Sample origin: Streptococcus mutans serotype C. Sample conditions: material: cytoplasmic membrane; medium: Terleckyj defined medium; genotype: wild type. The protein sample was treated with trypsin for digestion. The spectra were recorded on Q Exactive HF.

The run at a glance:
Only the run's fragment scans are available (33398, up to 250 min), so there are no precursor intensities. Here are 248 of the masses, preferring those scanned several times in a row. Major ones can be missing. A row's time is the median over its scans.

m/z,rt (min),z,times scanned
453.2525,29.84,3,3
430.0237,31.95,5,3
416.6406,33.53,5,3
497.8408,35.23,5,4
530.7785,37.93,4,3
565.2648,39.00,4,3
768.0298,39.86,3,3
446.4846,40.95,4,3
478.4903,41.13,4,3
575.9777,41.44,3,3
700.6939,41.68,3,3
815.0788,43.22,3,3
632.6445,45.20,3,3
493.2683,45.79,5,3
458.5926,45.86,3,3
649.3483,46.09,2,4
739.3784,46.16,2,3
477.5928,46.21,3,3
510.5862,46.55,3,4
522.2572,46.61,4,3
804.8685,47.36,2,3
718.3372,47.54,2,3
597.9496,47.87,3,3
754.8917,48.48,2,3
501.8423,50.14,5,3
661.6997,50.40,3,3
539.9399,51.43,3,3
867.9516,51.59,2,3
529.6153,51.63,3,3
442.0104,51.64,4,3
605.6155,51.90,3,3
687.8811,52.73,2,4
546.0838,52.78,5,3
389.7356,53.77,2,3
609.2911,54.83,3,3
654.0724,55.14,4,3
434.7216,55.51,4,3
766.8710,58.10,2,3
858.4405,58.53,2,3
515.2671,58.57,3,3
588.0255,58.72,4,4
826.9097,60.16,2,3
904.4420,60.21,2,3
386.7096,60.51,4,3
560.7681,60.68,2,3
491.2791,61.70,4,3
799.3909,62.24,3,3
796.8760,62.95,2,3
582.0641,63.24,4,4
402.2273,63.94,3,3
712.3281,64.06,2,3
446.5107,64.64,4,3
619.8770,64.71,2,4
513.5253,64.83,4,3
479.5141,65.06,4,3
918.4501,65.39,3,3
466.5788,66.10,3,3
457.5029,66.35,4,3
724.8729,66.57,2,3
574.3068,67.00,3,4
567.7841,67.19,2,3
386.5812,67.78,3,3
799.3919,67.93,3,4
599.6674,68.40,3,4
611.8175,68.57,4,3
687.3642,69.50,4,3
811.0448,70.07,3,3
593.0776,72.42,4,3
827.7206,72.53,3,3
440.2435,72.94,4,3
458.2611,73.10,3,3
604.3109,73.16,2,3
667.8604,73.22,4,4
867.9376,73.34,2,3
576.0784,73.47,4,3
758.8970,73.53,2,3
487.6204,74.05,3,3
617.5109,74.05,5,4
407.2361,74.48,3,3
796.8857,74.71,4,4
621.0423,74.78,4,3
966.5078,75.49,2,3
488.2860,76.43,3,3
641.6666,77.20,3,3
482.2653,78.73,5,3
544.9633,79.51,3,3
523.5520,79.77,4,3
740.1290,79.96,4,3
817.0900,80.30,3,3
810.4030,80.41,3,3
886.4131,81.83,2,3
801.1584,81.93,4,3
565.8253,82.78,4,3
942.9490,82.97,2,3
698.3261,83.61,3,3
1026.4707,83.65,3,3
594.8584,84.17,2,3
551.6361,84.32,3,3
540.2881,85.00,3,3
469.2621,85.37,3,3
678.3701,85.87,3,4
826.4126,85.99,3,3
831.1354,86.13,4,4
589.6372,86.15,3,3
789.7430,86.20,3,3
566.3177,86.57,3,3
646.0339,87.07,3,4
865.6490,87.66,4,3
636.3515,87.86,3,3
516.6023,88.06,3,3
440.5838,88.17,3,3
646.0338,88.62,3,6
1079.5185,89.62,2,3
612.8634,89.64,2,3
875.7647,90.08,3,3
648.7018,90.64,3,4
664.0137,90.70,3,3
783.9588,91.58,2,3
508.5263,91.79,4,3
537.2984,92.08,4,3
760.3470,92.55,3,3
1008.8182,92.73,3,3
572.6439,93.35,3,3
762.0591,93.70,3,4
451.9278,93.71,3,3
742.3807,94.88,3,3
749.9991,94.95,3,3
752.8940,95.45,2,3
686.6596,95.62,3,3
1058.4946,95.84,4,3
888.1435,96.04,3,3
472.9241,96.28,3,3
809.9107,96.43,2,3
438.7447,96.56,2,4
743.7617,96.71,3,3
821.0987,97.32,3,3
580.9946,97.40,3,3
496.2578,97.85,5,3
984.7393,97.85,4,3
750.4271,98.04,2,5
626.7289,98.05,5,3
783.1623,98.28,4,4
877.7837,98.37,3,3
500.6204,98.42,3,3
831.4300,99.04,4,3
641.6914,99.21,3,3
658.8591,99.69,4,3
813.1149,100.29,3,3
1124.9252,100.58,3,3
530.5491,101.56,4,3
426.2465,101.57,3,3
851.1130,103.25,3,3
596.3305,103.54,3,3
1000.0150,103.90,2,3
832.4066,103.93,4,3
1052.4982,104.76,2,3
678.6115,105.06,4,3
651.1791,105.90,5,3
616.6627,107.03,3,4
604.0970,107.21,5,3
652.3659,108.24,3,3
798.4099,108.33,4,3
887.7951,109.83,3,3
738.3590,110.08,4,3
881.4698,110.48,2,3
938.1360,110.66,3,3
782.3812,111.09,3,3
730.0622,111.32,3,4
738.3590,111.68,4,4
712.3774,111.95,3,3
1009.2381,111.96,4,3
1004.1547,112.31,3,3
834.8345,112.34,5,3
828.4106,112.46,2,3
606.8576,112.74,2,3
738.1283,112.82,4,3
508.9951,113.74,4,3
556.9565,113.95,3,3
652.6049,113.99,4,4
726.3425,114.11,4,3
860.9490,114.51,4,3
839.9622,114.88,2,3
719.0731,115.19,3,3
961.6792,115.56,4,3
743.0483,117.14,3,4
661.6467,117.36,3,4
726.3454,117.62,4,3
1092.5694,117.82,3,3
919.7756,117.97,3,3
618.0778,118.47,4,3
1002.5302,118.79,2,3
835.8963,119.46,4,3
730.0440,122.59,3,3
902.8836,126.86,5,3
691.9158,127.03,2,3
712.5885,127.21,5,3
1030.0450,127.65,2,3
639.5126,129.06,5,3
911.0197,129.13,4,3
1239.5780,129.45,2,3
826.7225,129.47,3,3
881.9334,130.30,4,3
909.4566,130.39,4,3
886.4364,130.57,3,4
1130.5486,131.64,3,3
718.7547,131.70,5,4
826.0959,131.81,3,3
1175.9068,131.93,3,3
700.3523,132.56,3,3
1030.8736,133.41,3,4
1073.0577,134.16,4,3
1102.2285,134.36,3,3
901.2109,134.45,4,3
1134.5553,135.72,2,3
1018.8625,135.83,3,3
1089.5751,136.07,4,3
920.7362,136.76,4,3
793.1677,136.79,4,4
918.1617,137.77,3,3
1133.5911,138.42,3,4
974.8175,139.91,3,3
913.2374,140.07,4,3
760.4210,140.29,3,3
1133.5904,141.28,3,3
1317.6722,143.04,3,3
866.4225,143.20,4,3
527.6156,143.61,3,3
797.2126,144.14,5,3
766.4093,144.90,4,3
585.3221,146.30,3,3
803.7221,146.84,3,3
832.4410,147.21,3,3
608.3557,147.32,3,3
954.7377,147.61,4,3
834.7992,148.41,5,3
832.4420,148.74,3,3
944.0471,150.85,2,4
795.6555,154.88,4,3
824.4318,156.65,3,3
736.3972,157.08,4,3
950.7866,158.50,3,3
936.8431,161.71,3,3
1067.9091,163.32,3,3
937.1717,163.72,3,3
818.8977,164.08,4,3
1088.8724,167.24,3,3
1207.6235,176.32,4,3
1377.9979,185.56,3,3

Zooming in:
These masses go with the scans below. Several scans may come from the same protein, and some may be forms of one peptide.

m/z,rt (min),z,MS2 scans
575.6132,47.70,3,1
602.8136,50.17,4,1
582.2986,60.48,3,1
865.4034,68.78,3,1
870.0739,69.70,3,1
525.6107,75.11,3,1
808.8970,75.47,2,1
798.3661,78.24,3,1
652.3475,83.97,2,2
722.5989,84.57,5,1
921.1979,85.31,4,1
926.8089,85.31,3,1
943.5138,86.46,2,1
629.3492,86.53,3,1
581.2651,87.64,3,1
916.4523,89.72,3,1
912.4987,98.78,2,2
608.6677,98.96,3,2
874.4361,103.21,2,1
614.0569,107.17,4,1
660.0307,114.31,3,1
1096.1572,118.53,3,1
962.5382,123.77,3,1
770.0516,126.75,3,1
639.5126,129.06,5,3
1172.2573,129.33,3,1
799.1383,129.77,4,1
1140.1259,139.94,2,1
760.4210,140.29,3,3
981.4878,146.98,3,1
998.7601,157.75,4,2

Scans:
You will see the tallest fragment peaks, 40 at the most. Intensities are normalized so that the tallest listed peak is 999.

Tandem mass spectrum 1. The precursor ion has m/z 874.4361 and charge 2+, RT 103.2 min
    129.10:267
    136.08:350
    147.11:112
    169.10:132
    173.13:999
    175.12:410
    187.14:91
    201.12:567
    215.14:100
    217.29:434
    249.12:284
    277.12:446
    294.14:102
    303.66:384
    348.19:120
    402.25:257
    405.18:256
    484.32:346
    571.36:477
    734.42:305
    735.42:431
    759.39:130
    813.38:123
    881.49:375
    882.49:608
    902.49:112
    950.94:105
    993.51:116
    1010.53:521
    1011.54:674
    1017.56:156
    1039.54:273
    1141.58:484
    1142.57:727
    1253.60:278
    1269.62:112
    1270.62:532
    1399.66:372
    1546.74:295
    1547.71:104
Labelled peaks:
175.12 → y1+
484.32 → y4+
571.36 → y5+
734.42 → y6+
881.49 → y7+
1010.53 → y8+
1269.62 → y10+
201.12 → b2+
348.19 → b3+
173.13 → a2+
405.18 → internal-FEQ
136.08 → immonium Y
735.42 → y6+ isotope
882.49 → y7+ isotope
1011.54 → y8+ isotope
1270.62 → y10+ isotope
Interpretation: TVFEQMEFYSPVLR isolated at M+2, probability 0.55; else TVFEQ[Deamidated]MEFYSPVLR isolated at M+1, probability 0.45
Source protein: CppA family protein (IGS65_005875, A0AAX1K0A5)

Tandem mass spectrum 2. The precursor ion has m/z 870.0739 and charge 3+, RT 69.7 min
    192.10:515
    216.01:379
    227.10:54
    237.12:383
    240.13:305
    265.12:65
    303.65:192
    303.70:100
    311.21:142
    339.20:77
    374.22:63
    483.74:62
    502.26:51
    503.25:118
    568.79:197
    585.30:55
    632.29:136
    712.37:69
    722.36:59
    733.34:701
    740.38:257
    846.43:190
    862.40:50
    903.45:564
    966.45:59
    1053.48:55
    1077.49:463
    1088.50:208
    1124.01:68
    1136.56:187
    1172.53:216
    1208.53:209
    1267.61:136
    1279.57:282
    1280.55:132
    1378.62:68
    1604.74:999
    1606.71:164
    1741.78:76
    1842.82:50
Labelled peaks:
374.22 → y3+
503.25 → y4+
632.29 → y5+
733.34 → y6+
846.43 → y7+
903.45 → y8+
1077.49 → y9+
1208.53 → y10+
1279.57 → y11+
1378.62 → y12+
1604.74 → y14+
1741.78 → y15+
1842.82 → y16+
1088.50 → y19++
1124.01 → y20++
1172.53 → y21++
265.12 → b2+
1053.48 → b19++
862.40 → y15-H2O++
585.30 → b6-H2O+
237.12 → a2+
227.10 → internal-PE
240.13 → internal-PAA
339.20 → internal-PAAV
502.26 → internal-PAAVY
Interpretation: YTPAAVYTHPEVAMC[Propionamide]GITEEQAR, probability 0.90
Source protein: Dihydrolipoyl dehydrogenase (adhD, Q8DWD4)

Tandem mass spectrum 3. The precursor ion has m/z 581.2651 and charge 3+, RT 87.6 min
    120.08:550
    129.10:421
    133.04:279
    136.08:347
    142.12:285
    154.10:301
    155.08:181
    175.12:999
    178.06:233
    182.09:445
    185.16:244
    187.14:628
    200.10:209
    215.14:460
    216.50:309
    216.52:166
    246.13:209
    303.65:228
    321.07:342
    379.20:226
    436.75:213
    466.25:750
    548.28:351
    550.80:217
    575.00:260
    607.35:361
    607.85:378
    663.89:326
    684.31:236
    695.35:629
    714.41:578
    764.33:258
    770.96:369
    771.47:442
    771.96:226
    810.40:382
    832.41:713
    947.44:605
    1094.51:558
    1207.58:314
Labelled peaks:
175.12 → y1+
548.28 → y4+
695.35 → y5+
832.41 → y6+
947.44 → y7+
1094.51 → y8+
1207.58 → y9+
684.31 → y10++
764.33 → y11++
215.14 → b2+
187.14 → a2+
321.07 → internal-C[Carbamidomethyl]C[Carbamidomethyl]
120.08 → immonium F
133.04 → immonium C(cam)
Interpretation: LTC[Carbamidomethyl]C[Carbamidomethyl]LFDHFMLER, probability 0.99
Source protein: 2-dehydropantoate 2-reductase (IGS65_006385, A0AAX1K1A5)

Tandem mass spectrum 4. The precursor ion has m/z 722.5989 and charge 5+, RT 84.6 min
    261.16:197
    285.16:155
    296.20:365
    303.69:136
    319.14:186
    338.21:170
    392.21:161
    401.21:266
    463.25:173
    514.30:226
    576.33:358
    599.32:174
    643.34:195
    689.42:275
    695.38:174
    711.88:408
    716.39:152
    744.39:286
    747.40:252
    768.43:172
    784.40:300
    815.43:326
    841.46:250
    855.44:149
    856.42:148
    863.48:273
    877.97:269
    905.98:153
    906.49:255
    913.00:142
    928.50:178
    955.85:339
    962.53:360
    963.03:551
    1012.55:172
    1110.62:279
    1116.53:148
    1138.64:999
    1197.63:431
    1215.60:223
Labelled peaks:
392.21 → y4+
463.25 → y5+
576.33 → y6+
689.42 → y7+
1110.62 → y11+
863.48 → y17++
913.00 → y18++
296.20 → b3-H2O+
1012.55 → b10-NH3+
784.40 → b15-NH3++
285.16 → internal-NGL
319.14 → internal-FNG
Interpretation: VTIFNGLGQVNPDKTVTVGSETIKGHNIILATGSK, probability 0.60; else another sequence or form, probability 0.40
Source protein: Dihydrolipoyl dehydrogenase (adhD, Q8DWD4), if the peptide is right

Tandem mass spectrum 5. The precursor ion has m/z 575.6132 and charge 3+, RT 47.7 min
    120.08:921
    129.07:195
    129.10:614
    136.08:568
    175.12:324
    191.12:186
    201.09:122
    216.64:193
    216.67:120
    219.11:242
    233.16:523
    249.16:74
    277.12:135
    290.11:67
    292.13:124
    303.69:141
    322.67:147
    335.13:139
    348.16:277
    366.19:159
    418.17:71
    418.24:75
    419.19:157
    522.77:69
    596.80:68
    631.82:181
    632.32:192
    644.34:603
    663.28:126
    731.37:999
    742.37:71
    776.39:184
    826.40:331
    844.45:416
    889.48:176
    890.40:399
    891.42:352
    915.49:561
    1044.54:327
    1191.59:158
Labelled peaks:
175.12 → y1+
418.24 → y3+
644.34 → y5+
322.67 → y5++
731.37 → y6+
366.19 → y6++
844.45 → y7+
915.49 → y8+
1044.54 → y9+
522.77 → y9++
1191.59 → y10+
631.82 → y11++
129.07 → b2+
191.12 → internal-AF-CO
201.09 → internal-EA
219.11 → internal-AF
277.12 → internal-FE
292.13 → internal-GYA
335.13 → internal-NGY
348.16 → internal-AFE
419.19 → internal-AFEA
120.08 → immonium F
136.08 → immonium Y
632.32 → y11++ isotope
Interpretation: GANGYAFEAISPEKDR, probability 0.99
Source protein: CppA family protein (IGS65_005875, A0AAX1K0A5)

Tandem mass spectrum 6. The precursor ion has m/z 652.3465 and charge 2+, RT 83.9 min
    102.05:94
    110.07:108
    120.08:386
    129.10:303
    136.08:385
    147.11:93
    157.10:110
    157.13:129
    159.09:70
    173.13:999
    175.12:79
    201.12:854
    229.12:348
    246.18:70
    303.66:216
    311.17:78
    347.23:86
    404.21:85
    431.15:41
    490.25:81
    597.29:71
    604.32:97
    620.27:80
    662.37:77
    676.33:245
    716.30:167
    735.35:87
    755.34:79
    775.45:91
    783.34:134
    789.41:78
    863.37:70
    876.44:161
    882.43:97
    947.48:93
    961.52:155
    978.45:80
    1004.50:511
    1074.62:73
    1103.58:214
Labelled peaks:
147.11 → y1+
246.18 → y2+
490.25 → y4+
676.33 → y5+
789.41 → y6+
876.44 → y7+
947.48 → y8+
1004.50 → y9+
1103.58 → y10+
201.12 → b2+
129.10 → y1-H2O+
173.13 → a2+
157.10 → internal-VG
229.12 → internal-EV
431.15 → internal-WDE
102.05 → immonium E
159.09 → immonium W
Interpretation: SLVGASIWDEVK, probability 0.99
Source protein: Phosphate import ATP-binding protein PstB 1 (pstB1, Q8DU24)
Likely co-fragmented peptide: RYENGYYQFMSGVWR (3+, m/z 652.63): y1+ 175.12, y5+ 604.32, b5+ 620.27, y6+ 735.35, b6+ 783.34, y7+ 882.43

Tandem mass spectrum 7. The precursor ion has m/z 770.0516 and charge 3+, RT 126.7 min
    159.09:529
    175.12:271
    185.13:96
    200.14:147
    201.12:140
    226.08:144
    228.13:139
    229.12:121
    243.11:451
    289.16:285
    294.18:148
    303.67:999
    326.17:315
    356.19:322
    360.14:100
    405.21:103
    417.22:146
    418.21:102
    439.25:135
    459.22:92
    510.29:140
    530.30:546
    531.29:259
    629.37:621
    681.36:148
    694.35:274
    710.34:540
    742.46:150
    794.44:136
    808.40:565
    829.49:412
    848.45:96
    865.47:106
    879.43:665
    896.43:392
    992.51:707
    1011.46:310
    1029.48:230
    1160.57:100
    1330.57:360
Labelled peaks:
294.18 → y2+
710.34 → y6+
405.21 → y7++
896.43 → y8+
1011.46 → y9+
1330.57 → y12+
243.11 → b2+
356.19 → b3+
681.36 → b6+
794.44 → b7+
865.47 → b8+
226.08 → b2-NH3+
848.45 → b8-NH3+
326.17 → internal-PLD
439.25 → internal-LPLD
510.29 → internal-PLDLA
Interpretation: NQLPLDLAIGDFDSVSAEEFK, probability 0.99
Source protein: Thiamine diphosphokinase (SMU_353, Q8DVV9)
Likely co-fragmented peptide: NLTTQQVEDWVIANYLENR (3+, m/z 769.39): y1+ 175.12, b2+ 228.13, y2+ 289.16, y5+ 694.35, y6+ 808.40, y7+ 879.43, y8+ 992.51, b9+ 1029.48

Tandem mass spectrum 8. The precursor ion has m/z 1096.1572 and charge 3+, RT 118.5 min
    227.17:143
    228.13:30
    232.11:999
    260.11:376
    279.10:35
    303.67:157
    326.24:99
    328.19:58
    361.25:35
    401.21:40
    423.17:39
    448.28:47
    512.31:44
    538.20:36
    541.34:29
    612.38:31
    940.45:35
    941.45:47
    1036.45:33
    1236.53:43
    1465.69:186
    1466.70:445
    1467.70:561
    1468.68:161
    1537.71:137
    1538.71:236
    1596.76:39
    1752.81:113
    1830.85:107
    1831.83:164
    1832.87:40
Labelled peaks:
361.25 → y3+
448.28 → y4+
1596.76 → y13+
1830.85 → y15+
260.11 → b2+
423.17 → b3+
538.20 → b4+
232.11 → a2+
Interpretation: C[Carbamidomethyl]VYDSGQDMNITAPHFYQAYEEAFSKLT isolated at M+1, probability 0.85; else another sequence or form, probability 0.15
Source protein: 2-dehydropantoate 2-reductase (IGS65_006385, A0AAX1K1A5)

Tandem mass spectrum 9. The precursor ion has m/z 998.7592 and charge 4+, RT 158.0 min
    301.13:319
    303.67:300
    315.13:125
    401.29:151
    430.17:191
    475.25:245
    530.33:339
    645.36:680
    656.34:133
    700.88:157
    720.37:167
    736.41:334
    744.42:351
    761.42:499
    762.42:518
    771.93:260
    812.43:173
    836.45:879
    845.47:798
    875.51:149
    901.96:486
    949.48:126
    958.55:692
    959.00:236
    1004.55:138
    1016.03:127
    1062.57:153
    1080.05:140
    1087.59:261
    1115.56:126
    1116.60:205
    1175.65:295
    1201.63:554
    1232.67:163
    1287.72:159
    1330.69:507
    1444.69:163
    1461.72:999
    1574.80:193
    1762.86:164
Labelled peaks:
401.29 → y3+
530.33 → y4+
645.36 → y5+
744.42 → y6+
845.47 → y7+
958.55 → y8+
1087.59 → y9+
1201.63 → y10+
1330.69 → y11+
1461.72 → y12+
1574.80 → y13+
1762.86 → y15+
301.13 → b2+
430.17 → b3+
656.34 → b5+
812.43 → b7+
949.48 → b8+
475.25 → b8++
1062.57 → b9+
1175.65 → b10+
1232.67 → b11+
700.88 → b13++
736.41 → b14++
771.93 → b15++
836.45 → b16++
901.96 → b17++
1080.05 → b20++
720.37 → b20+++
1115.56 → b21++
1444.69 → y12-NH3+
315.13 → internal-NEA
Interpretation: YHEILGVHIIGPAAAEMINEASTIMENELTVDELLR, probability 0.99
Source protein: Dihydrolipoyl dehydrogenase (adhD, Q8DWD4)

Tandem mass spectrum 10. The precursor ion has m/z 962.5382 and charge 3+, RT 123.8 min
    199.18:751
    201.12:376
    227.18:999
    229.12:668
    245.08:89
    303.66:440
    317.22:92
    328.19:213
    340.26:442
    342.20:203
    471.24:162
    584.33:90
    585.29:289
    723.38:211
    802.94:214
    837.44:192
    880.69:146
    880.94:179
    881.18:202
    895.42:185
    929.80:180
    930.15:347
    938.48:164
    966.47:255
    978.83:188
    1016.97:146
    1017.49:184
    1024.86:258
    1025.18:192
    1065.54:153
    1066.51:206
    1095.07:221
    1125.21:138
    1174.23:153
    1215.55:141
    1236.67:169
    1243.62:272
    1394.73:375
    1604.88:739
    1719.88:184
Labelled peaks:
317.22 → y3+
938.48 → y8+
1236.67 → y11+
1394.73 → y13+
1604.88 → y15+
802.94 → y15++
1719.88 → y16+
1095.07 → y21++
227.18 → b2+
340.26 → b3+
199.18 → a2+
342.20 → internal-LLD
471.24 → internal-LLDE
Interpretation: IILLDEPTSALDPISAGKIEDTLYGLK, probability 0.90
Source protein: Phosphate import ATP-binding protein PstB 1 (pstB1, Q8DU24)

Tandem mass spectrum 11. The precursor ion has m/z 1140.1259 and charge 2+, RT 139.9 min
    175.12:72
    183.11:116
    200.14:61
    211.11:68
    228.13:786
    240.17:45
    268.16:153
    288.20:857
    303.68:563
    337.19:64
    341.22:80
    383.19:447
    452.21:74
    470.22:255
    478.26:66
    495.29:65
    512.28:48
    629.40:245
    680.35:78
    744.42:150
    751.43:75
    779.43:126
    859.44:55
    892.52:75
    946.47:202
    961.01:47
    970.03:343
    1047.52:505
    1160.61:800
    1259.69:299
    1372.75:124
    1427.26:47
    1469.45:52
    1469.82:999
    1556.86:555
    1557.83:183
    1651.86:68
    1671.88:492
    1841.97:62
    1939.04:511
Labelled peaks:
175.12 → y1+
288.20 → y2+
629.40 → y5+
744.42 → y6+
859.44 → y7+
946.47 → y8+
1047.52 → y9+
1160.61 → y10+
1259.69 → y11+
1372.75 → y12+
1469.82 → y13+
1556.86 → y14+
1671.88 → y15+
1841.97 → y17+
1939.04 → y18+
970.03 → y18++
228.13 → b2+
341.22 → b3+
495.29 → b5+
961.01 → y18-H2O++
211.11 → b2-NH3+
478.26 → b5-NH3+
200.14 → a2+
268.16 → internal-IPG
383.19 → internal-PGID
470.22 → internal-PGIDS
Interpretation: INIPGIDSPLVLTSDDILDLR, probability 0.99
Source protein: Dihydrolipoyl dehydrogenase (adhD, Q8DWD4)

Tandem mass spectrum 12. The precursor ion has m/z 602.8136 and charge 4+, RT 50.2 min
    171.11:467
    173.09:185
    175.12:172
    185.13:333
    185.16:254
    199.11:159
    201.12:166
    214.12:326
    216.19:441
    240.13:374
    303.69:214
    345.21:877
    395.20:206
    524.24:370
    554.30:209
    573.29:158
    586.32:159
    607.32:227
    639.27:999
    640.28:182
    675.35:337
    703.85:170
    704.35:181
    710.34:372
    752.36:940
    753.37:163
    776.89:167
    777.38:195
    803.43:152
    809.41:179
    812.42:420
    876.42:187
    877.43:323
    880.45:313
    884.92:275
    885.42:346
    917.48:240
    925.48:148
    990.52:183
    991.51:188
Labelled peaks:
345.21 → y3+
675.35 → y6+
803.43 → y7+
917.48 → y8+
776.89 → y14++
884.92 → y16++
171.11 → b2+
876.42 → y16-NH3++
777.38 → y14++ isotope
885.42 → y16++ isotope
Interpretation: VAIVEKSEFGGTC[Carbamidomethyl]LNKGC[Carbamidomethyl]IPTK, probability 0.90
Source protein: Dihydrolipoyl dehydrogenase (adhD, Q8DWD4)

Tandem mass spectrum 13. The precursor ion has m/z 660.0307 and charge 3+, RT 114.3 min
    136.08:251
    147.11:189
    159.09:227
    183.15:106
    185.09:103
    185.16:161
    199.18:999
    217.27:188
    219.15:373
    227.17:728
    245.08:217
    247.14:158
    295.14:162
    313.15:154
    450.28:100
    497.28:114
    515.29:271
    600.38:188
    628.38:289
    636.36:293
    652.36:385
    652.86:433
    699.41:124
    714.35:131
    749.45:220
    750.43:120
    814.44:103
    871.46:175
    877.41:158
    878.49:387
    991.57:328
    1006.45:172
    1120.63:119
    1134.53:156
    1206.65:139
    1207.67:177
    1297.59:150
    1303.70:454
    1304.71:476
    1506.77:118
Labelled peaks:
147.11 → y1+
450.28 → y3+
636.36 → y4+
749.45 → y5+
878.49 → y6+
991.57 → y7+
1206.65 → y9+
1303.70 → y10+
652.36 → y10++
227.17 → b2+
199.18 → a2+
185.09 → internal-PS
219.15 → internal-VF-CO
247.14 → internal-VF
295.14 → internal-PSQ-H2O
313.15 → internal-PSQ
159.09 → immonium W
652.86 → y10++ isotope
1304.71 → y10+ isotope
Interpretation: ILVFSDPSQIEIWFRK, probability 0.99
Source protein: CppA family protein (IGS65_005875, A0AAX1K0A5)
Likely co-fragmented peptide: SRGLTLADGIDEIYKEYGYFAEK (4+, m/z 660.33): b5+ 515.29, b6+ 628.38, b7+ 699.41, y6+ 714.35, b8+ 814.44, b9+ 871.46, y8+ 1006.45

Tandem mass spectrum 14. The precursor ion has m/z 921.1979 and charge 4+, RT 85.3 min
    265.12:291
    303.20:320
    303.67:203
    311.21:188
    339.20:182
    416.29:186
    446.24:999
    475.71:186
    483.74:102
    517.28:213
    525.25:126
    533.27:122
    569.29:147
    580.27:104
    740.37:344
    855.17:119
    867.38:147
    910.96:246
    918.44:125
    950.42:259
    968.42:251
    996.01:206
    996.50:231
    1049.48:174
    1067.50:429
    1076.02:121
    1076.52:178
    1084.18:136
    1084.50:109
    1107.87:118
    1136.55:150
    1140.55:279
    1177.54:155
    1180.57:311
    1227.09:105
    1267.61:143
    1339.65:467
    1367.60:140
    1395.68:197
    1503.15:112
Labelled peaks:
303.20 → y3+
416.29 → y4+
910.96 → y16++
996.01 → y18++
1076.02 → y19++
1339.65 → y24++
855.17 → y31++++
265.12 → b2+
1067.50 → y19-NH3++
339.20 → internal-PAAV
1076.52 → y19++ isotope
Interpretation: YTPAAVYTHPEVAMC[Carbamidomethyl]GITEEQARQEYGNVLVGK, probability 0.60; else another sequence or form, probability 0.40
Source protein: Dihydrolipoyl dehydrogenase (adhD, Q8DWD4), if the peptide is right

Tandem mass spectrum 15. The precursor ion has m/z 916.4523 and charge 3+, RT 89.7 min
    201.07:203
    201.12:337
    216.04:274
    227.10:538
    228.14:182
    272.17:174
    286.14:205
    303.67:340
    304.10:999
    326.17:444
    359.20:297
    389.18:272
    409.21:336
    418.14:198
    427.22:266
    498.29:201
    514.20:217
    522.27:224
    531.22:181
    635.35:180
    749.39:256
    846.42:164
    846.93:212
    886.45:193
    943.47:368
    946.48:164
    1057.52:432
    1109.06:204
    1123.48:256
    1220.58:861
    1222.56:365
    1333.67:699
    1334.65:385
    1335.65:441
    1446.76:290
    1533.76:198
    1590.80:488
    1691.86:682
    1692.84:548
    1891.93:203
Labelled peaks:
272.17 → y2+
359.20 → y3+
522.27 → y4+
635.35 → y5+
749.39 → y6+
886.45 → y7+
943.47 → y8+
1057.52 → y9+
1220.58 → y10+
1333.67 → y11+
1446.76 → y12+
1533.76 → y13+
1590.80 → y14+
1691.86 → y15+
846.42 → y15++
1891.93 → y17+
946.48 → y17++
1109.06 → y20++
304.10 → b3+
531.22 → b5+
514.20 → b5-NH3+
201.12 → internal-VT
227.10 → internal-PE
228.14 → internal-LN
286.14 → internal-GDL
326.17 → internal-PEV
427.22 → internal-PEVT
Interpretation: MGDLNPEVTVTGSIIYNGHNIYSPR, probability 0.99
Source protein: a variant or close relative of Phosphate import ATP-binding protein PstB 1 (pstB1, Q8DU24)

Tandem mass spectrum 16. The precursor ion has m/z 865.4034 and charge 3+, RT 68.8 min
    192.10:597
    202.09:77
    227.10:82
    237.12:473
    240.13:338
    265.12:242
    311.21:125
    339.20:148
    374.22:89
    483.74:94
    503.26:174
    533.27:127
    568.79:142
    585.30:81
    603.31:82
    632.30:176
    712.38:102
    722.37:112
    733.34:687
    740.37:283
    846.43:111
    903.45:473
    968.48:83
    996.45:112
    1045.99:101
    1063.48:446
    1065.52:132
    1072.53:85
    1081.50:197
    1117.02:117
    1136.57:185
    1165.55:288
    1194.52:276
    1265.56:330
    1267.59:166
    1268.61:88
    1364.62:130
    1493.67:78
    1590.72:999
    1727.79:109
Against scan 2, the neutral mass is about 14.01 Da lighter. Shared peaks include scan 2's b2+, y3+, y4+, y5+, y6+, y7+ and y8+. Shifted by that mass: scan 2's y9+ to 1063.48, y10+ to 1194.52, y11+ to 1265.56, y12+ to 1364.62, y14+ to 1590.72.
Labelled peaks:
374.22 → y3+
503.26 → y4+
632.30 → y5+
733.34 → y6+
846.43 → y7+
903.45 → y8+
1063.48 → y9+
1194.52 → y10+
1265.56 → y11+
1364.62 → y12+
1493.67 → y13+
1590.72 → y14+
1727.79 → y15+
996.45 → y17++
1045.99 → y18++
1081.50 → y19++
1117.02 → y20++
1165.55 → y21++
265.12 → b2+
603.31 → b6+
585.30 → b6-H2O+
237.12 → a2+
227.10 → internal-PE
240.13 → internal-PAA
339.20 → internal-PAAV
Interpretation: YTPAAVYTHPEVAMC[Carbamidomethyl]GITEEQAR, probability 0.99
Source protein: Dihydrolipoyl dehydrogenase (adhD, Q8DWD4)

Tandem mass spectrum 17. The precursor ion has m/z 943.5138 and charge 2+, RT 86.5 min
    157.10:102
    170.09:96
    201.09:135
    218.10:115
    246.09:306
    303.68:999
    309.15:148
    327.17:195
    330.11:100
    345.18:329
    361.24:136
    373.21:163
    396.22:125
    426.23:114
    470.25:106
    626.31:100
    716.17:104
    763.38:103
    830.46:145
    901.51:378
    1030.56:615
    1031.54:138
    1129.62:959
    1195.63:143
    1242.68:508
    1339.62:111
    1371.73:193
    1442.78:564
Labelled peaks:
361.24 → y3+
830.46 → y7+
901.51 → y8+
1030.56 → y9+
1129.62 → y10+
1371.73 → y12+
1442.78 → y13+
345.18 → b4+
327.17 → b4-H2O+
426.23 → b5-H2O+
626.31 → b7-H2O+
157.10 → internal-VG
201.09 → internal-AE
Interpretation: TSVGVAEIVEANNQLTLK, probability 0.90
Source protein: Dihydrolipoyl dehydrogenase (adhD, Q8DWD4)

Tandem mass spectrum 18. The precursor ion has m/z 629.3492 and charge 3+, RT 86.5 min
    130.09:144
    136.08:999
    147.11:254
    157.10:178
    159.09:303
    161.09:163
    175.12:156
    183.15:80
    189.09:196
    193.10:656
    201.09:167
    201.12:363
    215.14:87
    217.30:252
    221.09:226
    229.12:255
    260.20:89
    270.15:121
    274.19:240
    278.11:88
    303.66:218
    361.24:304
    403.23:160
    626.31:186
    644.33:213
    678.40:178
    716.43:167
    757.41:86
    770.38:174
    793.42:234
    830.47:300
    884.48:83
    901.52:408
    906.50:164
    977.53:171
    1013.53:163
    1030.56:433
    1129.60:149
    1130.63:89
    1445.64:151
Same neutral mass as scan 17, at another charge and at about the same time. The peaks in common include scan 17's y3+, y7+, y8+, y9+ and y10+.
Labelled peaks:
147.11 → y1+
260.20 → y2+
361.24 → y3+
716.43 → y6+
830.47 → y7+
901.52 → y8+
1030.56 → y9+
1129.60 → y10+
189.09 → b2+
644.33 → b7+
757.41 → b8+
130.09 → y1-NH3+
884.48 → y8-NH3+
1013.53 → y9-NH3+
270.15 → b3-H2O+
626.31 → b7-H2O+
161.09 → a2+
Interpretation: TSVGVAEIVEANNQLTLK, probability 0.90
Source protein: Dihydrolipoyl dehydrogenase (adhD, Q8DWD4)

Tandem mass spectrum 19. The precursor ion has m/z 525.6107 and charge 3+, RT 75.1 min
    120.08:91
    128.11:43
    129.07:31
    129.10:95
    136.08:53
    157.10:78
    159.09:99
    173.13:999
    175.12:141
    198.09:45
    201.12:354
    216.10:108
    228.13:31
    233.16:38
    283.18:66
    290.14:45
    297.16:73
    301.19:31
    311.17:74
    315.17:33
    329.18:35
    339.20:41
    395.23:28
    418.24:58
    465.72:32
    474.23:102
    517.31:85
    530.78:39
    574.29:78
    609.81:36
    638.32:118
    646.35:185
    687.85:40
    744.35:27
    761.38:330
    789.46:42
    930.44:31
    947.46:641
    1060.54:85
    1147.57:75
Compared with scan 6, this peptide measures about 271.13 Da heavier. Shared peaks include scan 6's b2+. Shifted by that mass: scan 6's y1+ to 418.24 (y3+ here), y2+ to 517.31 (y4+ here), y4+ to 761.38 (y6+ here), y5+ to 947.46 (y7+ here), y6+ to 1060.54 (y8+ here).
Labelled peaks:
175.12 → y1+
290.14 → y2+
418.24 → y3+
517.31 → y4+
646.35 → y5+
761.38 → y6+
947.46 → y7+
474.23 → y7++
1060.54 → y8+
530.78 → y8++
1147.57 → y9+
574.29 → y9++
609.81 → y10++
638.32 → y11++
687.85 → y12++
201.12 → b2+
315.17 → y5-NH3++
744.35 → y6-NH3+
930.44 → y7-NH3+
465.72 → y7-NH3++
339.20 → b4-H2O+
173.13 → a2+
129.07 → internal-GA
129.10 → internal-VG-CO
157.10 → internal-VG
198.09 → internal-GAS-H2O
216.10 → internal-GAS
228.13 → internal-VGA
329.18 → internal-GASI
159.09 → immonium W
Interpretation: SLVGASIWDEVKDR, probability 0.99
Source protein: Phosphate import ATP-binding protein PstB 1 (pstB1, Q8DU24)

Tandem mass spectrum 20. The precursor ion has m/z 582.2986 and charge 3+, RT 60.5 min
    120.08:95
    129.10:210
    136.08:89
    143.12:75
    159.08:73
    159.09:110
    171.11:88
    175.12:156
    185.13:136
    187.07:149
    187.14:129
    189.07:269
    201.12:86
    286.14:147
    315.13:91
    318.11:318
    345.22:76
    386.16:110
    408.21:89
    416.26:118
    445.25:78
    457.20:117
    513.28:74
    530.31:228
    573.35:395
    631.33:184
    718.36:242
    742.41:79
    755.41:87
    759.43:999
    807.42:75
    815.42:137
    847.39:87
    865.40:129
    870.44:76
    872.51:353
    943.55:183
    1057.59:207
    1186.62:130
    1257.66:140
Labelled peaks:
573.35 → y5+
759.43 → y6+
872.51 → y7+
943.55 → y8+
1057.59 → y9+
1186.62 → y10+
1257.66 → y11+
807.42 → y15++
189.07 → b2+
318.11 → b3+
129.10 → y1-H2O+
143.12 → internal-VA-CO
159.08 → internal-GE-CO
171.11 → internal-VA
185.13 → internal-AI
187.07 → internal-GE
286.14 → internal-GEV
315.13 → internal-AEN
386.16 → internal-AAEN
159.09 → immonium W
Interpretation: MGEVAAENAIWGNVRK, probability 0.99
Source protein: Dihydrolipoyl dehydrogenase (adhD, Q8DWD4)

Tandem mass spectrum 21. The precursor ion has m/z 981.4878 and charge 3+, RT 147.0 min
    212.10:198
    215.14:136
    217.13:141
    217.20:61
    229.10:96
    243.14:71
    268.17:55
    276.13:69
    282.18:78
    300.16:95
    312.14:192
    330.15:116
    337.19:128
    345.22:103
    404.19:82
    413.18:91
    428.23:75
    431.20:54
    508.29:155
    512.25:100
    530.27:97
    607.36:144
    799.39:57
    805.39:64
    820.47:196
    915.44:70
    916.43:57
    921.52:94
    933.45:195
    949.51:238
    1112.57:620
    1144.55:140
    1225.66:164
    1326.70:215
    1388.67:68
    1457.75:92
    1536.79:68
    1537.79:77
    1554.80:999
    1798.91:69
Labelled peaks:
345.22 → y3+
508.29 → y4+
607.36 → y5+
820.47 → y7+
949.51 → y8+
1112.57 → y9+
1225.66 → y10+
1326.70 → y11+
1457.75 → y12+
1554.80 → y13+
1798.91 → y15+
243.14 → b2+
300.16 → b3+
431.20 → b4+
530.27 → b5+
805.39 → b7+
933.45 → b8+
1144.55 → b10+
1388.67 → b12+
1536.79 → y13-H2O+
413.18 → b4-H2O+
512.25 → b5-H2O+
915.44 → b8-H2O+
916.43 → b8-NH3+
215.14 → a2+
212.10 → internal-PN
276.13 → internal-FQ
312.14 → internal-PMT-H2O
330.15 → internal-PMT
404.19 → internal-FQQ
1537.79 → y13-H2O+ isotope
Interpretation: EIGMVFQQPNPFPMTIYENVVYGLR, probability 0.99
Source protein: Phosphate import ATP-binding protein PstB 1 (pstB1, Q8DU24)

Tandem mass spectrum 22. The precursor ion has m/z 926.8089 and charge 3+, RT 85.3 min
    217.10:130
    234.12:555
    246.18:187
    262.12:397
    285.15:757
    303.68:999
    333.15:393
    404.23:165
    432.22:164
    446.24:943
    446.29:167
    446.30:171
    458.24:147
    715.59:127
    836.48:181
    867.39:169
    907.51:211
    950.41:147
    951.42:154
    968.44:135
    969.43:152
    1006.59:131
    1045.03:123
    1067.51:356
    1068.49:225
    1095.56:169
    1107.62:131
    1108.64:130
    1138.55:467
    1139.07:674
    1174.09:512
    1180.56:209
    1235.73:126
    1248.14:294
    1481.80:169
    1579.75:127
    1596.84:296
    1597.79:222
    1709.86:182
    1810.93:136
Labelled peaks:
246.18 → y2+
446.30 → y4+
836.48 → y7+
907.51 → y8+
1006.59 → y9+
1107.62 → y10+
1235.73 → y11+
1481.80 → y13+
1596.84 → y14+
1810.93 → y16+
1138.55 → y20++
1174.09 → y21++
285.15 → b3+
432.22 → b4+
968.44 → b9+
950.41 → b9-H2O+
951.42 → b9-NH3+
404.23 → a4+
333.15 → internal-NFA
Interpretation: GINFASTNYTIDMDKTVAFKDTVVK, probability 0.90
Source protein: Dihydrolipoyl dehydrogenase (adhD, Q8DWD4)

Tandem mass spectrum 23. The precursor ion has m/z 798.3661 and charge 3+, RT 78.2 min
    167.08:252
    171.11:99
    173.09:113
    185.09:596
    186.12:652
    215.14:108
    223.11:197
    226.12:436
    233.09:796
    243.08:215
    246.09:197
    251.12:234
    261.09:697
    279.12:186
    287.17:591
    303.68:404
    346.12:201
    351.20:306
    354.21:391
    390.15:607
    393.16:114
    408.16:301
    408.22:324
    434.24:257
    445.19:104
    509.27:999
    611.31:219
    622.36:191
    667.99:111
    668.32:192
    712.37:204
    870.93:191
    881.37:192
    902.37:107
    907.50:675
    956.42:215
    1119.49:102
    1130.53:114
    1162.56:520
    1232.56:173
Labelled peaks:
223.11 → y2+
351.20 → y3+
408.22 → y4+
509.27 → y5+
622.36 → y6+
1130.53 → y10+
870.93 → y15++
261.09 → b2+
408.16 → b3+
243.08 → b2-H2O+
390.15 → b3-H2O+
233.09 → a2+
287.17 → internal-TGK
346.12 → internal-TED
354.21 → internal-PQK
393.16 → internal-FMN
434.24 → internal-TGKF
Interpretation: EMFMNPQKQETEDYITGKFG, probability 0.90
Source protein: Phosphate import ATP-binding protein PstB 1 (pstB1, Q8DU24)

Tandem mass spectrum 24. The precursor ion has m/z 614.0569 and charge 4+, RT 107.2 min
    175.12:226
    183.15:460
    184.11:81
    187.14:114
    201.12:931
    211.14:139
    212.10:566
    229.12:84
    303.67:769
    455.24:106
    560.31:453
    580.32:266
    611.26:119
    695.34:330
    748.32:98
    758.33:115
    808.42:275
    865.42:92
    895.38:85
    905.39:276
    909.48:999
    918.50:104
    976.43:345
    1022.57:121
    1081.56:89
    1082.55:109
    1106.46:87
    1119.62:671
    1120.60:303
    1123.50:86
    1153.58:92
Labelled peaks:
175.12 → y1+
580.32 → y4+
695.34 → y5+
808.42 → y6+
909.48 → y7+
455.24 → y7++
1022.57 → y8+
1119.62 → y9+
560.31 → y9++
229.12 → b2+
611.26 → b5+
758.33 → b6+
905.39 → b7+
976.43 → b8+
1123.50 → b9+
1106.46 → b9-NH3+
201.12 → a2+
183.15 → internal-PI-CO
184.11 → internal-PN-CO
211.14 → internal-PI
212.10 → internal-PN
Interpretation: DIMNHFFAFPNPITLDNYKR, probability 0.99
Source protein: Multiple sugar-binding transport system permease protein MsmG (msmG, Q00751)

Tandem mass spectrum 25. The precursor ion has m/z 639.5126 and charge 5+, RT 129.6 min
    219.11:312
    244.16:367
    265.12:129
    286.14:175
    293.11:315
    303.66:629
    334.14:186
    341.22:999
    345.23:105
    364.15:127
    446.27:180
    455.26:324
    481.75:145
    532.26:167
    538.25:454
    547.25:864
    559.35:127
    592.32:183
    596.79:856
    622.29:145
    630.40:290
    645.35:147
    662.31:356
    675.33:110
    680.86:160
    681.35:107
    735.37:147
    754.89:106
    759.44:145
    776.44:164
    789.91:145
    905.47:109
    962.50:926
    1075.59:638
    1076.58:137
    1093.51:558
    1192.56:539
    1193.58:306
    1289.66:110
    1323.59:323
Labelled peaks:
244.16 → y2+
341.22 → y3+
455.26 → y4+
592.32 → y5+
776.44 → y7+
905.47 → y8+
962.50 → y9+
481.75 → y9++
1075.59 → y10+
1289.66 → y12+
645.35 → y12++
680.86 → y13++
789.91 → y15++
532.26 → b5+
1093.51 → b10+
547.25 → b10++
1192.56 → b11+
596.79 → b11++
1323.59 → b12+
662.31 → b12++
538.25 → b10-H2O++
219.11 → internal-AF
265.12 → internal-YE-CO
286.14 → internal-ADV
293.11 → internal-YE
334.14 → internal-FAD
364.15 → internal-FSE
Interpretation: SIHGHPTFSEVMYEAFADVLGEAIHNPPK, probability 0.99
Source protein: Dihydrolipoyl dehydrogenase (adhD, Q8DWD4)

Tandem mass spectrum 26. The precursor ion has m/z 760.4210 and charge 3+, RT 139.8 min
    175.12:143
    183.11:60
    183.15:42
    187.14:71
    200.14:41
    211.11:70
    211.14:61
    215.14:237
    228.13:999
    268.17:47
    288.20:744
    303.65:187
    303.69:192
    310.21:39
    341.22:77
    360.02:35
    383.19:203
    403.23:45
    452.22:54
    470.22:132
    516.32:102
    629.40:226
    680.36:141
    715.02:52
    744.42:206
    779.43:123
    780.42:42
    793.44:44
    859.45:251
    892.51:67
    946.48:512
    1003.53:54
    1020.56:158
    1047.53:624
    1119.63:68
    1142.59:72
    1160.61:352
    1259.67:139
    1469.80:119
Same neutral mass as scan 11, in a different charge state and at about the same time. Shared peaks include scan 11's y5+, y6+, y7+, y8+, y9+, y10+, y11+ and y13+.
Labelled peaks:
175.12 → y1+
288.20 → y2+
403.23 → y3+
516.32 → y4+
629.40 → y5+
744.42 → y6+
859.45 → y7+
946.48 → y8+
1047.53 → y9+
1160.61 → y10+
1259.67 → y11+
1469.80 → y13+
228.13 → b2+
341.22 → b3+
1020.56 → b10+
1119.63 → b11+
1142.59 → y10-H2O+
211.11 → b2-NH3+
1003.53 → b10-NH3+
200.14 → a2+
183.15 → internal-IP-CO
187.14 → internal-LT-CO
211.14 → internal-IP
215.14 → internal-LT
268.17 → internal-IPG
310.21 → internal-PLV
383.19 → internal-PGID
470.22 → internal-PGIDS
Interpretation: INIPGIDSPLVLTSDDILDLR, probability 0.99
Source protein: Dihydrolipoyl dehydrogenase (adhD, Q8DWD4)

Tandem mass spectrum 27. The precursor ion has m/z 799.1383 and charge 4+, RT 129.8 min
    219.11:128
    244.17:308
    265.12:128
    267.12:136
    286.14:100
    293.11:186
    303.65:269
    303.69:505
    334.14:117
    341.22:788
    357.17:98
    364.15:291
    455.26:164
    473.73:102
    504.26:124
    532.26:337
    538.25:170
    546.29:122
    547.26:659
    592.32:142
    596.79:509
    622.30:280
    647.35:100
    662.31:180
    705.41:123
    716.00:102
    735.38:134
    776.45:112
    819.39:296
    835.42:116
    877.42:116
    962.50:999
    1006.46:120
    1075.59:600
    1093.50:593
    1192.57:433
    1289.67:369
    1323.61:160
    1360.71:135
The same neutral mass as scan 25, in a different charge state and at about the same time. Recurring here: scan 25's y2+, y3+, y4+, y5+, y7+, y9+, y10+ and y12+.
Labelled peaks:
244.17 → y2+
341.22 → y3+
455.26 → y4+
592.32 → y5+
705.41 → y6+
776.45 → y7+
962.50 → y9+
1075.59 → y10+
1289.67 → y12+
1360.71 → y13+
532.26 → b5+
877.42 → b8+
1093.50 → b10+
547.26 → b10++
1192.57 → b11+
596.79 → b11++
1323.61 → b12+
662.31 → b12++
473.73 → b9-H2O++
538.25 → b10-H2O++
219.11 → internal-AF
265.12 → internal-YE-CO
286.14 → internal-ADV
293.11 → internal-YE
334.14 → internal-FAD
364.15 → internal-FSE
Interpretation: SIHGHPTFSEVMYEAFADVLGEAIHNPPK, probability 0.99
Source protein: Dihydrolipoyl dehydrogenase (adhD, Q8DWD4)

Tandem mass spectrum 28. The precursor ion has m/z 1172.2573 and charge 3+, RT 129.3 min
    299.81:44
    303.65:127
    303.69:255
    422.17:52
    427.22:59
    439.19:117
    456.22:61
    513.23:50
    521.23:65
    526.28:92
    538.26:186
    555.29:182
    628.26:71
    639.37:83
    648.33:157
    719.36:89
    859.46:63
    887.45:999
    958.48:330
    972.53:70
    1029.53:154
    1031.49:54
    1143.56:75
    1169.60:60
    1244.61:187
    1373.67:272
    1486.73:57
Labelled peaks:
648.33 → y6+
719.36 → y7+
887.45 → y9+
958.48 → y10+
1029.53 → y11+
1143.56 → y12+
1244.61 → y13+
1373.67 → y14+
1486.73 → y15+
456.22 → b5+
555.29 → b6+
439.19 → b5-NH3+
538.26 → b6-NH3+
427.22 → internal-PVTE
513.23 → internal-PAASAD
526.28 → internal-PVTEV
639.37 → internal-PVTEVI
Interpretation: GNGQVVPVTEVIGYIGSAGETIETNAAPAASADDLK, probability 0.90
Source protein: Dihydrolipoyl dehydrogenase (adhD, Q8DWD4)

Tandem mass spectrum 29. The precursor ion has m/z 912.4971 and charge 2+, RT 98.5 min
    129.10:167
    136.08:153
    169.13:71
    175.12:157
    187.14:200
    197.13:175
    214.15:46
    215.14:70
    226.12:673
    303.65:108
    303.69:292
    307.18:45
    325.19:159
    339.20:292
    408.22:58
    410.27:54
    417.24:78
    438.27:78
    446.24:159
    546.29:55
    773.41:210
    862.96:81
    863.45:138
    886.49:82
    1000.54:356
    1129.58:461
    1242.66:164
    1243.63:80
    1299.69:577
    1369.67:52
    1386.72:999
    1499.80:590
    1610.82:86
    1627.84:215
Labelled peaks:
175.12 → y1+
417.24 → y3+
546.29 → y4+
773.41 → y6+
886.49 → y7+
1000.54 → y8+
1129.58 → y9+
1242.66 → y10+
1299.69 → y11+
1386.72 → y12+
1499.80 → y13+
1627.84 → y14+
862.96 → y15++
197.13 → b2+
325.19 → b3+
438.27 → b4+
1610.82 → y14-NH3+
307.18 → b3-H2O+
169.13 → a2+
410.27 → a4+
226.12 → internal-PQ
339.20 → internal-PQL
Interpretation: VPQLSGLENLNLELER, probability 0.99
Source protein: Dihydrolipoyl dehydrogenase (adhD, Q8DWD4)

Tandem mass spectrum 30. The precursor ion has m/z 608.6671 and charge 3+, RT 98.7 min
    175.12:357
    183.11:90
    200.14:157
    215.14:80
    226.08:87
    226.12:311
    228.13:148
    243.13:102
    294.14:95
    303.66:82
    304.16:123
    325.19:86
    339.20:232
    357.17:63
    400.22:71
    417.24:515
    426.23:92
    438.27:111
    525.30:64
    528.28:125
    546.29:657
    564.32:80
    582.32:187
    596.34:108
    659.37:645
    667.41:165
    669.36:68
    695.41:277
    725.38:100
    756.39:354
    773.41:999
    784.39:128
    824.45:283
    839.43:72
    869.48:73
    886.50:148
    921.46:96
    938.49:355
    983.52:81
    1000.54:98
The same neutral mass as scan 29, at another charge and at about the same time. Recurring here: scan 29's b3+, b4+, y1+, y3+, y4+, y6+, y7+ and y8+.
Labelled peaks:
175.12 → y1+
304.16 → y2+
417.24 → y3+
546.29 → y4+
659.37 → y5+
773.41 → y6+
886.50 → y7+
1000.54 → y8+
325.19 → b3+
438.27 → b4+
525.30 → b5+
582.32 → b6+
695.41 → b7+
824.45 → b8+
938.49 → b9+
400.22 → y3-NH3+
528.28 → y4-H2O+
756.39 → y6-NH3+
869.48 → y7-NH3+
983.52 → y8-NH3+
564.32 → b6-H2O+
921.46 → b9-NH3+
667.41 → a7+
200.14 → internal-NL-CO
215.14 → internal-LE-CO
226.12 → internal-PQ
228.13 → internal-NL
243.13 → internal-LE
339.20 → internal-PQL
426.23 → internal-PQLS
596.34 → internal-PQLSGL
Interpretation: VPQLSGLENLNLELER, probability 0.99
Source protein: Dihydrolipoyl dehydrogenase (adhD, Q8DWD4)

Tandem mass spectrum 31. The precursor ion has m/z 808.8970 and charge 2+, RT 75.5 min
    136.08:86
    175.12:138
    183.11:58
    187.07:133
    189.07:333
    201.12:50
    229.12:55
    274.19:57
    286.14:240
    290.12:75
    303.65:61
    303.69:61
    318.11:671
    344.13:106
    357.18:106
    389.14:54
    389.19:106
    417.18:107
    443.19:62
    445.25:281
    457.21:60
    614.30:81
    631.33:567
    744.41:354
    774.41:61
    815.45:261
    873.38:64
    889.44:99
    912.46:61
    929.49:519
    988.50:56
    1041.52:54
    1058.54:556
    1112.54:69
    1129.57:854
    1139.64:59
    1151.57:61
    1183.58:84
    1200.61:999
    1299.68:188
Compared with scan 20, this peptide measures about 128.09 Da lighter. The peaks in common include that scan's b2+ and b3+. Moved by the same mass: scan 20's y5+ to 445.25 (y4+ here), y6+ to 631.33 (y5+ here), y7+ to 744.41 (y6+ here), y8+ to 815.45 (y7+ here), y9+ to 929.49 (y8+ here).
Labelled peaks:
175.12 → y1+
274.19 → y2+
445.25 → y4+
631.33 → y5+
744.41 → y6+
815.45 → y7+
929.49 → y8+
1058.54 → y9+
1129.57 → y10+
1200.61 → y11+
1299.68 → y12+
189.07 → b2+
318.11 → b3+
417.18 → b4+
873.38 → b9+
614.30 → y5-NH3+
912.46 → y8-NH3+
1041.52 → y9-NH3+
1112.54 → y10-NH3+
1183.58 → y11-NH3+
290.12 → a3+
187.07 → internal-GE
201.12 → internal-EV-CO
229.12 → internal-EV
286.14 → internal-GEV
357.18 → internal-GEVA
Interpretation: MGEVAAENAIWGNVR, probability 0.99
Source protein: Dihydrolipoyl dehydrogenase (adhD, Q8DWD4)

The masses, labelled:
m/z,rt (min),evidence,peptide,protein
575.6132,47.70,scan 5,GANGYAFEAISPEKDR,CppA family protein (A0AAX1K0A5)
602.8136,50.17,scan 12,VAIVEKSEFGGTC[Carbamidomethyl]LNKGC[Carbamidomethyl]IPTK,adhD
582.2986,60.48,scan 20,MGEVAAENAIWGNVRK,adhD
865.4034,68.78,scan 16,YTPAAVYTHPEVAMC[Carbamidomethyl]GITEEQAR,adhD
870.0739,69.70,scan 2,YTPAAVYTHPEVAMC[Propionamide]GITEEQAR,adhD
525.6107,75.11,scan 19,SLVGASIWDEVKDR,pstB1
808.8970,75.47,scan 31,MGEVAAENAIWGNVR,adhD
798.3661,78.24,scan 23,EMFMNPQKQETEDYITGKFG,pstB1
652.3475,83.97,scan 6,SLVGASIWDEVK,pstB1
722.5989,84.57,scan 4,VTIFNGLGQVNPDKTVTVGSETIKGHNIILATGSK (uncertain),"adhD, if the peptide is right"
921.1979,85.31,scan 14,YTPAAVYTHPEVAMC[Carbamidomethyl]GITEEQARQEYGNVLVGK (uncertain),"adhD, if the peptide is right"
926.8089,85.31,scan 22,GINFASTNYTIDMDKTVAFKDTVVK,adhD
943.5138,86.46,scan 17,TSVGVAEIVEANNQLTLK,adhD
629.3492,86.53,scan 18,TSVGVAEIVEANNQLTLK,adhD
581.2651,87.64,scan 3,LTC[Carbamidomethyl]C[Carbamidomethyl]LFDHFMLER,2-dehydropantoate 2-reductase (A0AAX1K1A5)
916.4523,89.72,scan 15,MGDLNPEVTVTGSIIYNGHNIYSPR,a variant or close relative of pstB1
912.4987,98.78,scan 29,VPQLSGLENLNLELER,adhD
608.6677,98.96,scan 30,VPQLSGLENLNLELER,adhD
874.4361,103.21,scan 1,TVFEQMEFYSPVLR isolated at M+2 (uncertain),CppA family protein (A0AAX1K0A5)
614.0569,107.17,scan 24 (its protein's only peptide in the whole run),DIMNHFFAFPNPITLDNYKR,msmG (rests on one peptide)
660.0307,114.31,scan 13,ILVFSDPSQIEIWFRK,CppA family protein (A0AAX1K0A5)
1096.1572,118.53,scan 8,C[Carbamidomethyl]VYDSGQDMNITAPHFYQAYEEAFSKLT isolated at M+1,2-dehydropantoate 2-reductase (A0AAX1K1A5)
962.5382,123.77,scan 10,IILLDEPTSALDPISAGKIEDTLYGLK,pstB1
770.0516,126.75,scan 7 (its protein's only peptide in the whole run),NQLPLDLAIGDFDSVSAEEFK,Thiamine diphosphokinase (Q8DVV9) (rests on one peptide)
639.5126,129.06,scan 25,SIHGHPTFSEVMYEAFADVLGEAIHNPPK,adhD
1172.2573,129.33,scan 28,GNGQVVPVTEVIGYIGSAGETIETNAAPAASADDLK,adhD
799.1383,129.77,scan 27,SIHGHPTFSEVMYEAFADVLGEAIHNPPK,adhD
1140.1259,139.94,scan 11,INIPGIDSPLVLTSDDILDLR,adhD
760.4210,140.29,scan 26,INIPGIDSPLVLTSDDILDLR,adhD
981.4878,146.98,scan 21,EIGMVFQQPNPFPMTIYENVVYGLR,pstB1
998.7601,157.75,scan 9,YHEILGVHIIGPAAAEMINEASTIMENELTVDELLR,adhD

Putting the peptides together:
- Scans 1, 5 and 13: 3 peptides of CppA family protein (IGS65_005875, A0AAX1K0A5). These scans cover residues 2-15, 102-117 and 235-250 of its 252 residues.
- Scans 2, 9, 11, 12, 16, 17, 18, 20, 22, 25, 26, 27, 28, 29, 30 and 31: 11 peptides of Dihydrolipoyl dehydrogenase (adhD, Q8DWD4). These scans cover residues 62-97, 150-171, 190-214, 267-287, 350-367, 386-401, 436-451, 456-478 and 515-579 of its 581 residues. Scans 4 and 14 may belong here too.
- Scans 3 and 8: 2 peptides of 2-dehydropantoate 2-reductase (IGS65_006385, A0AAX1K1A5). These scans cover residues 138-150 and 291-318 of its 318 residues.
- Scans 6, 10, 15, 19, 21 and 23: 6 peptides of Phosphate import ATP-binding protein PstB 1 (pstB1, Q8DU24) or of its close relatives.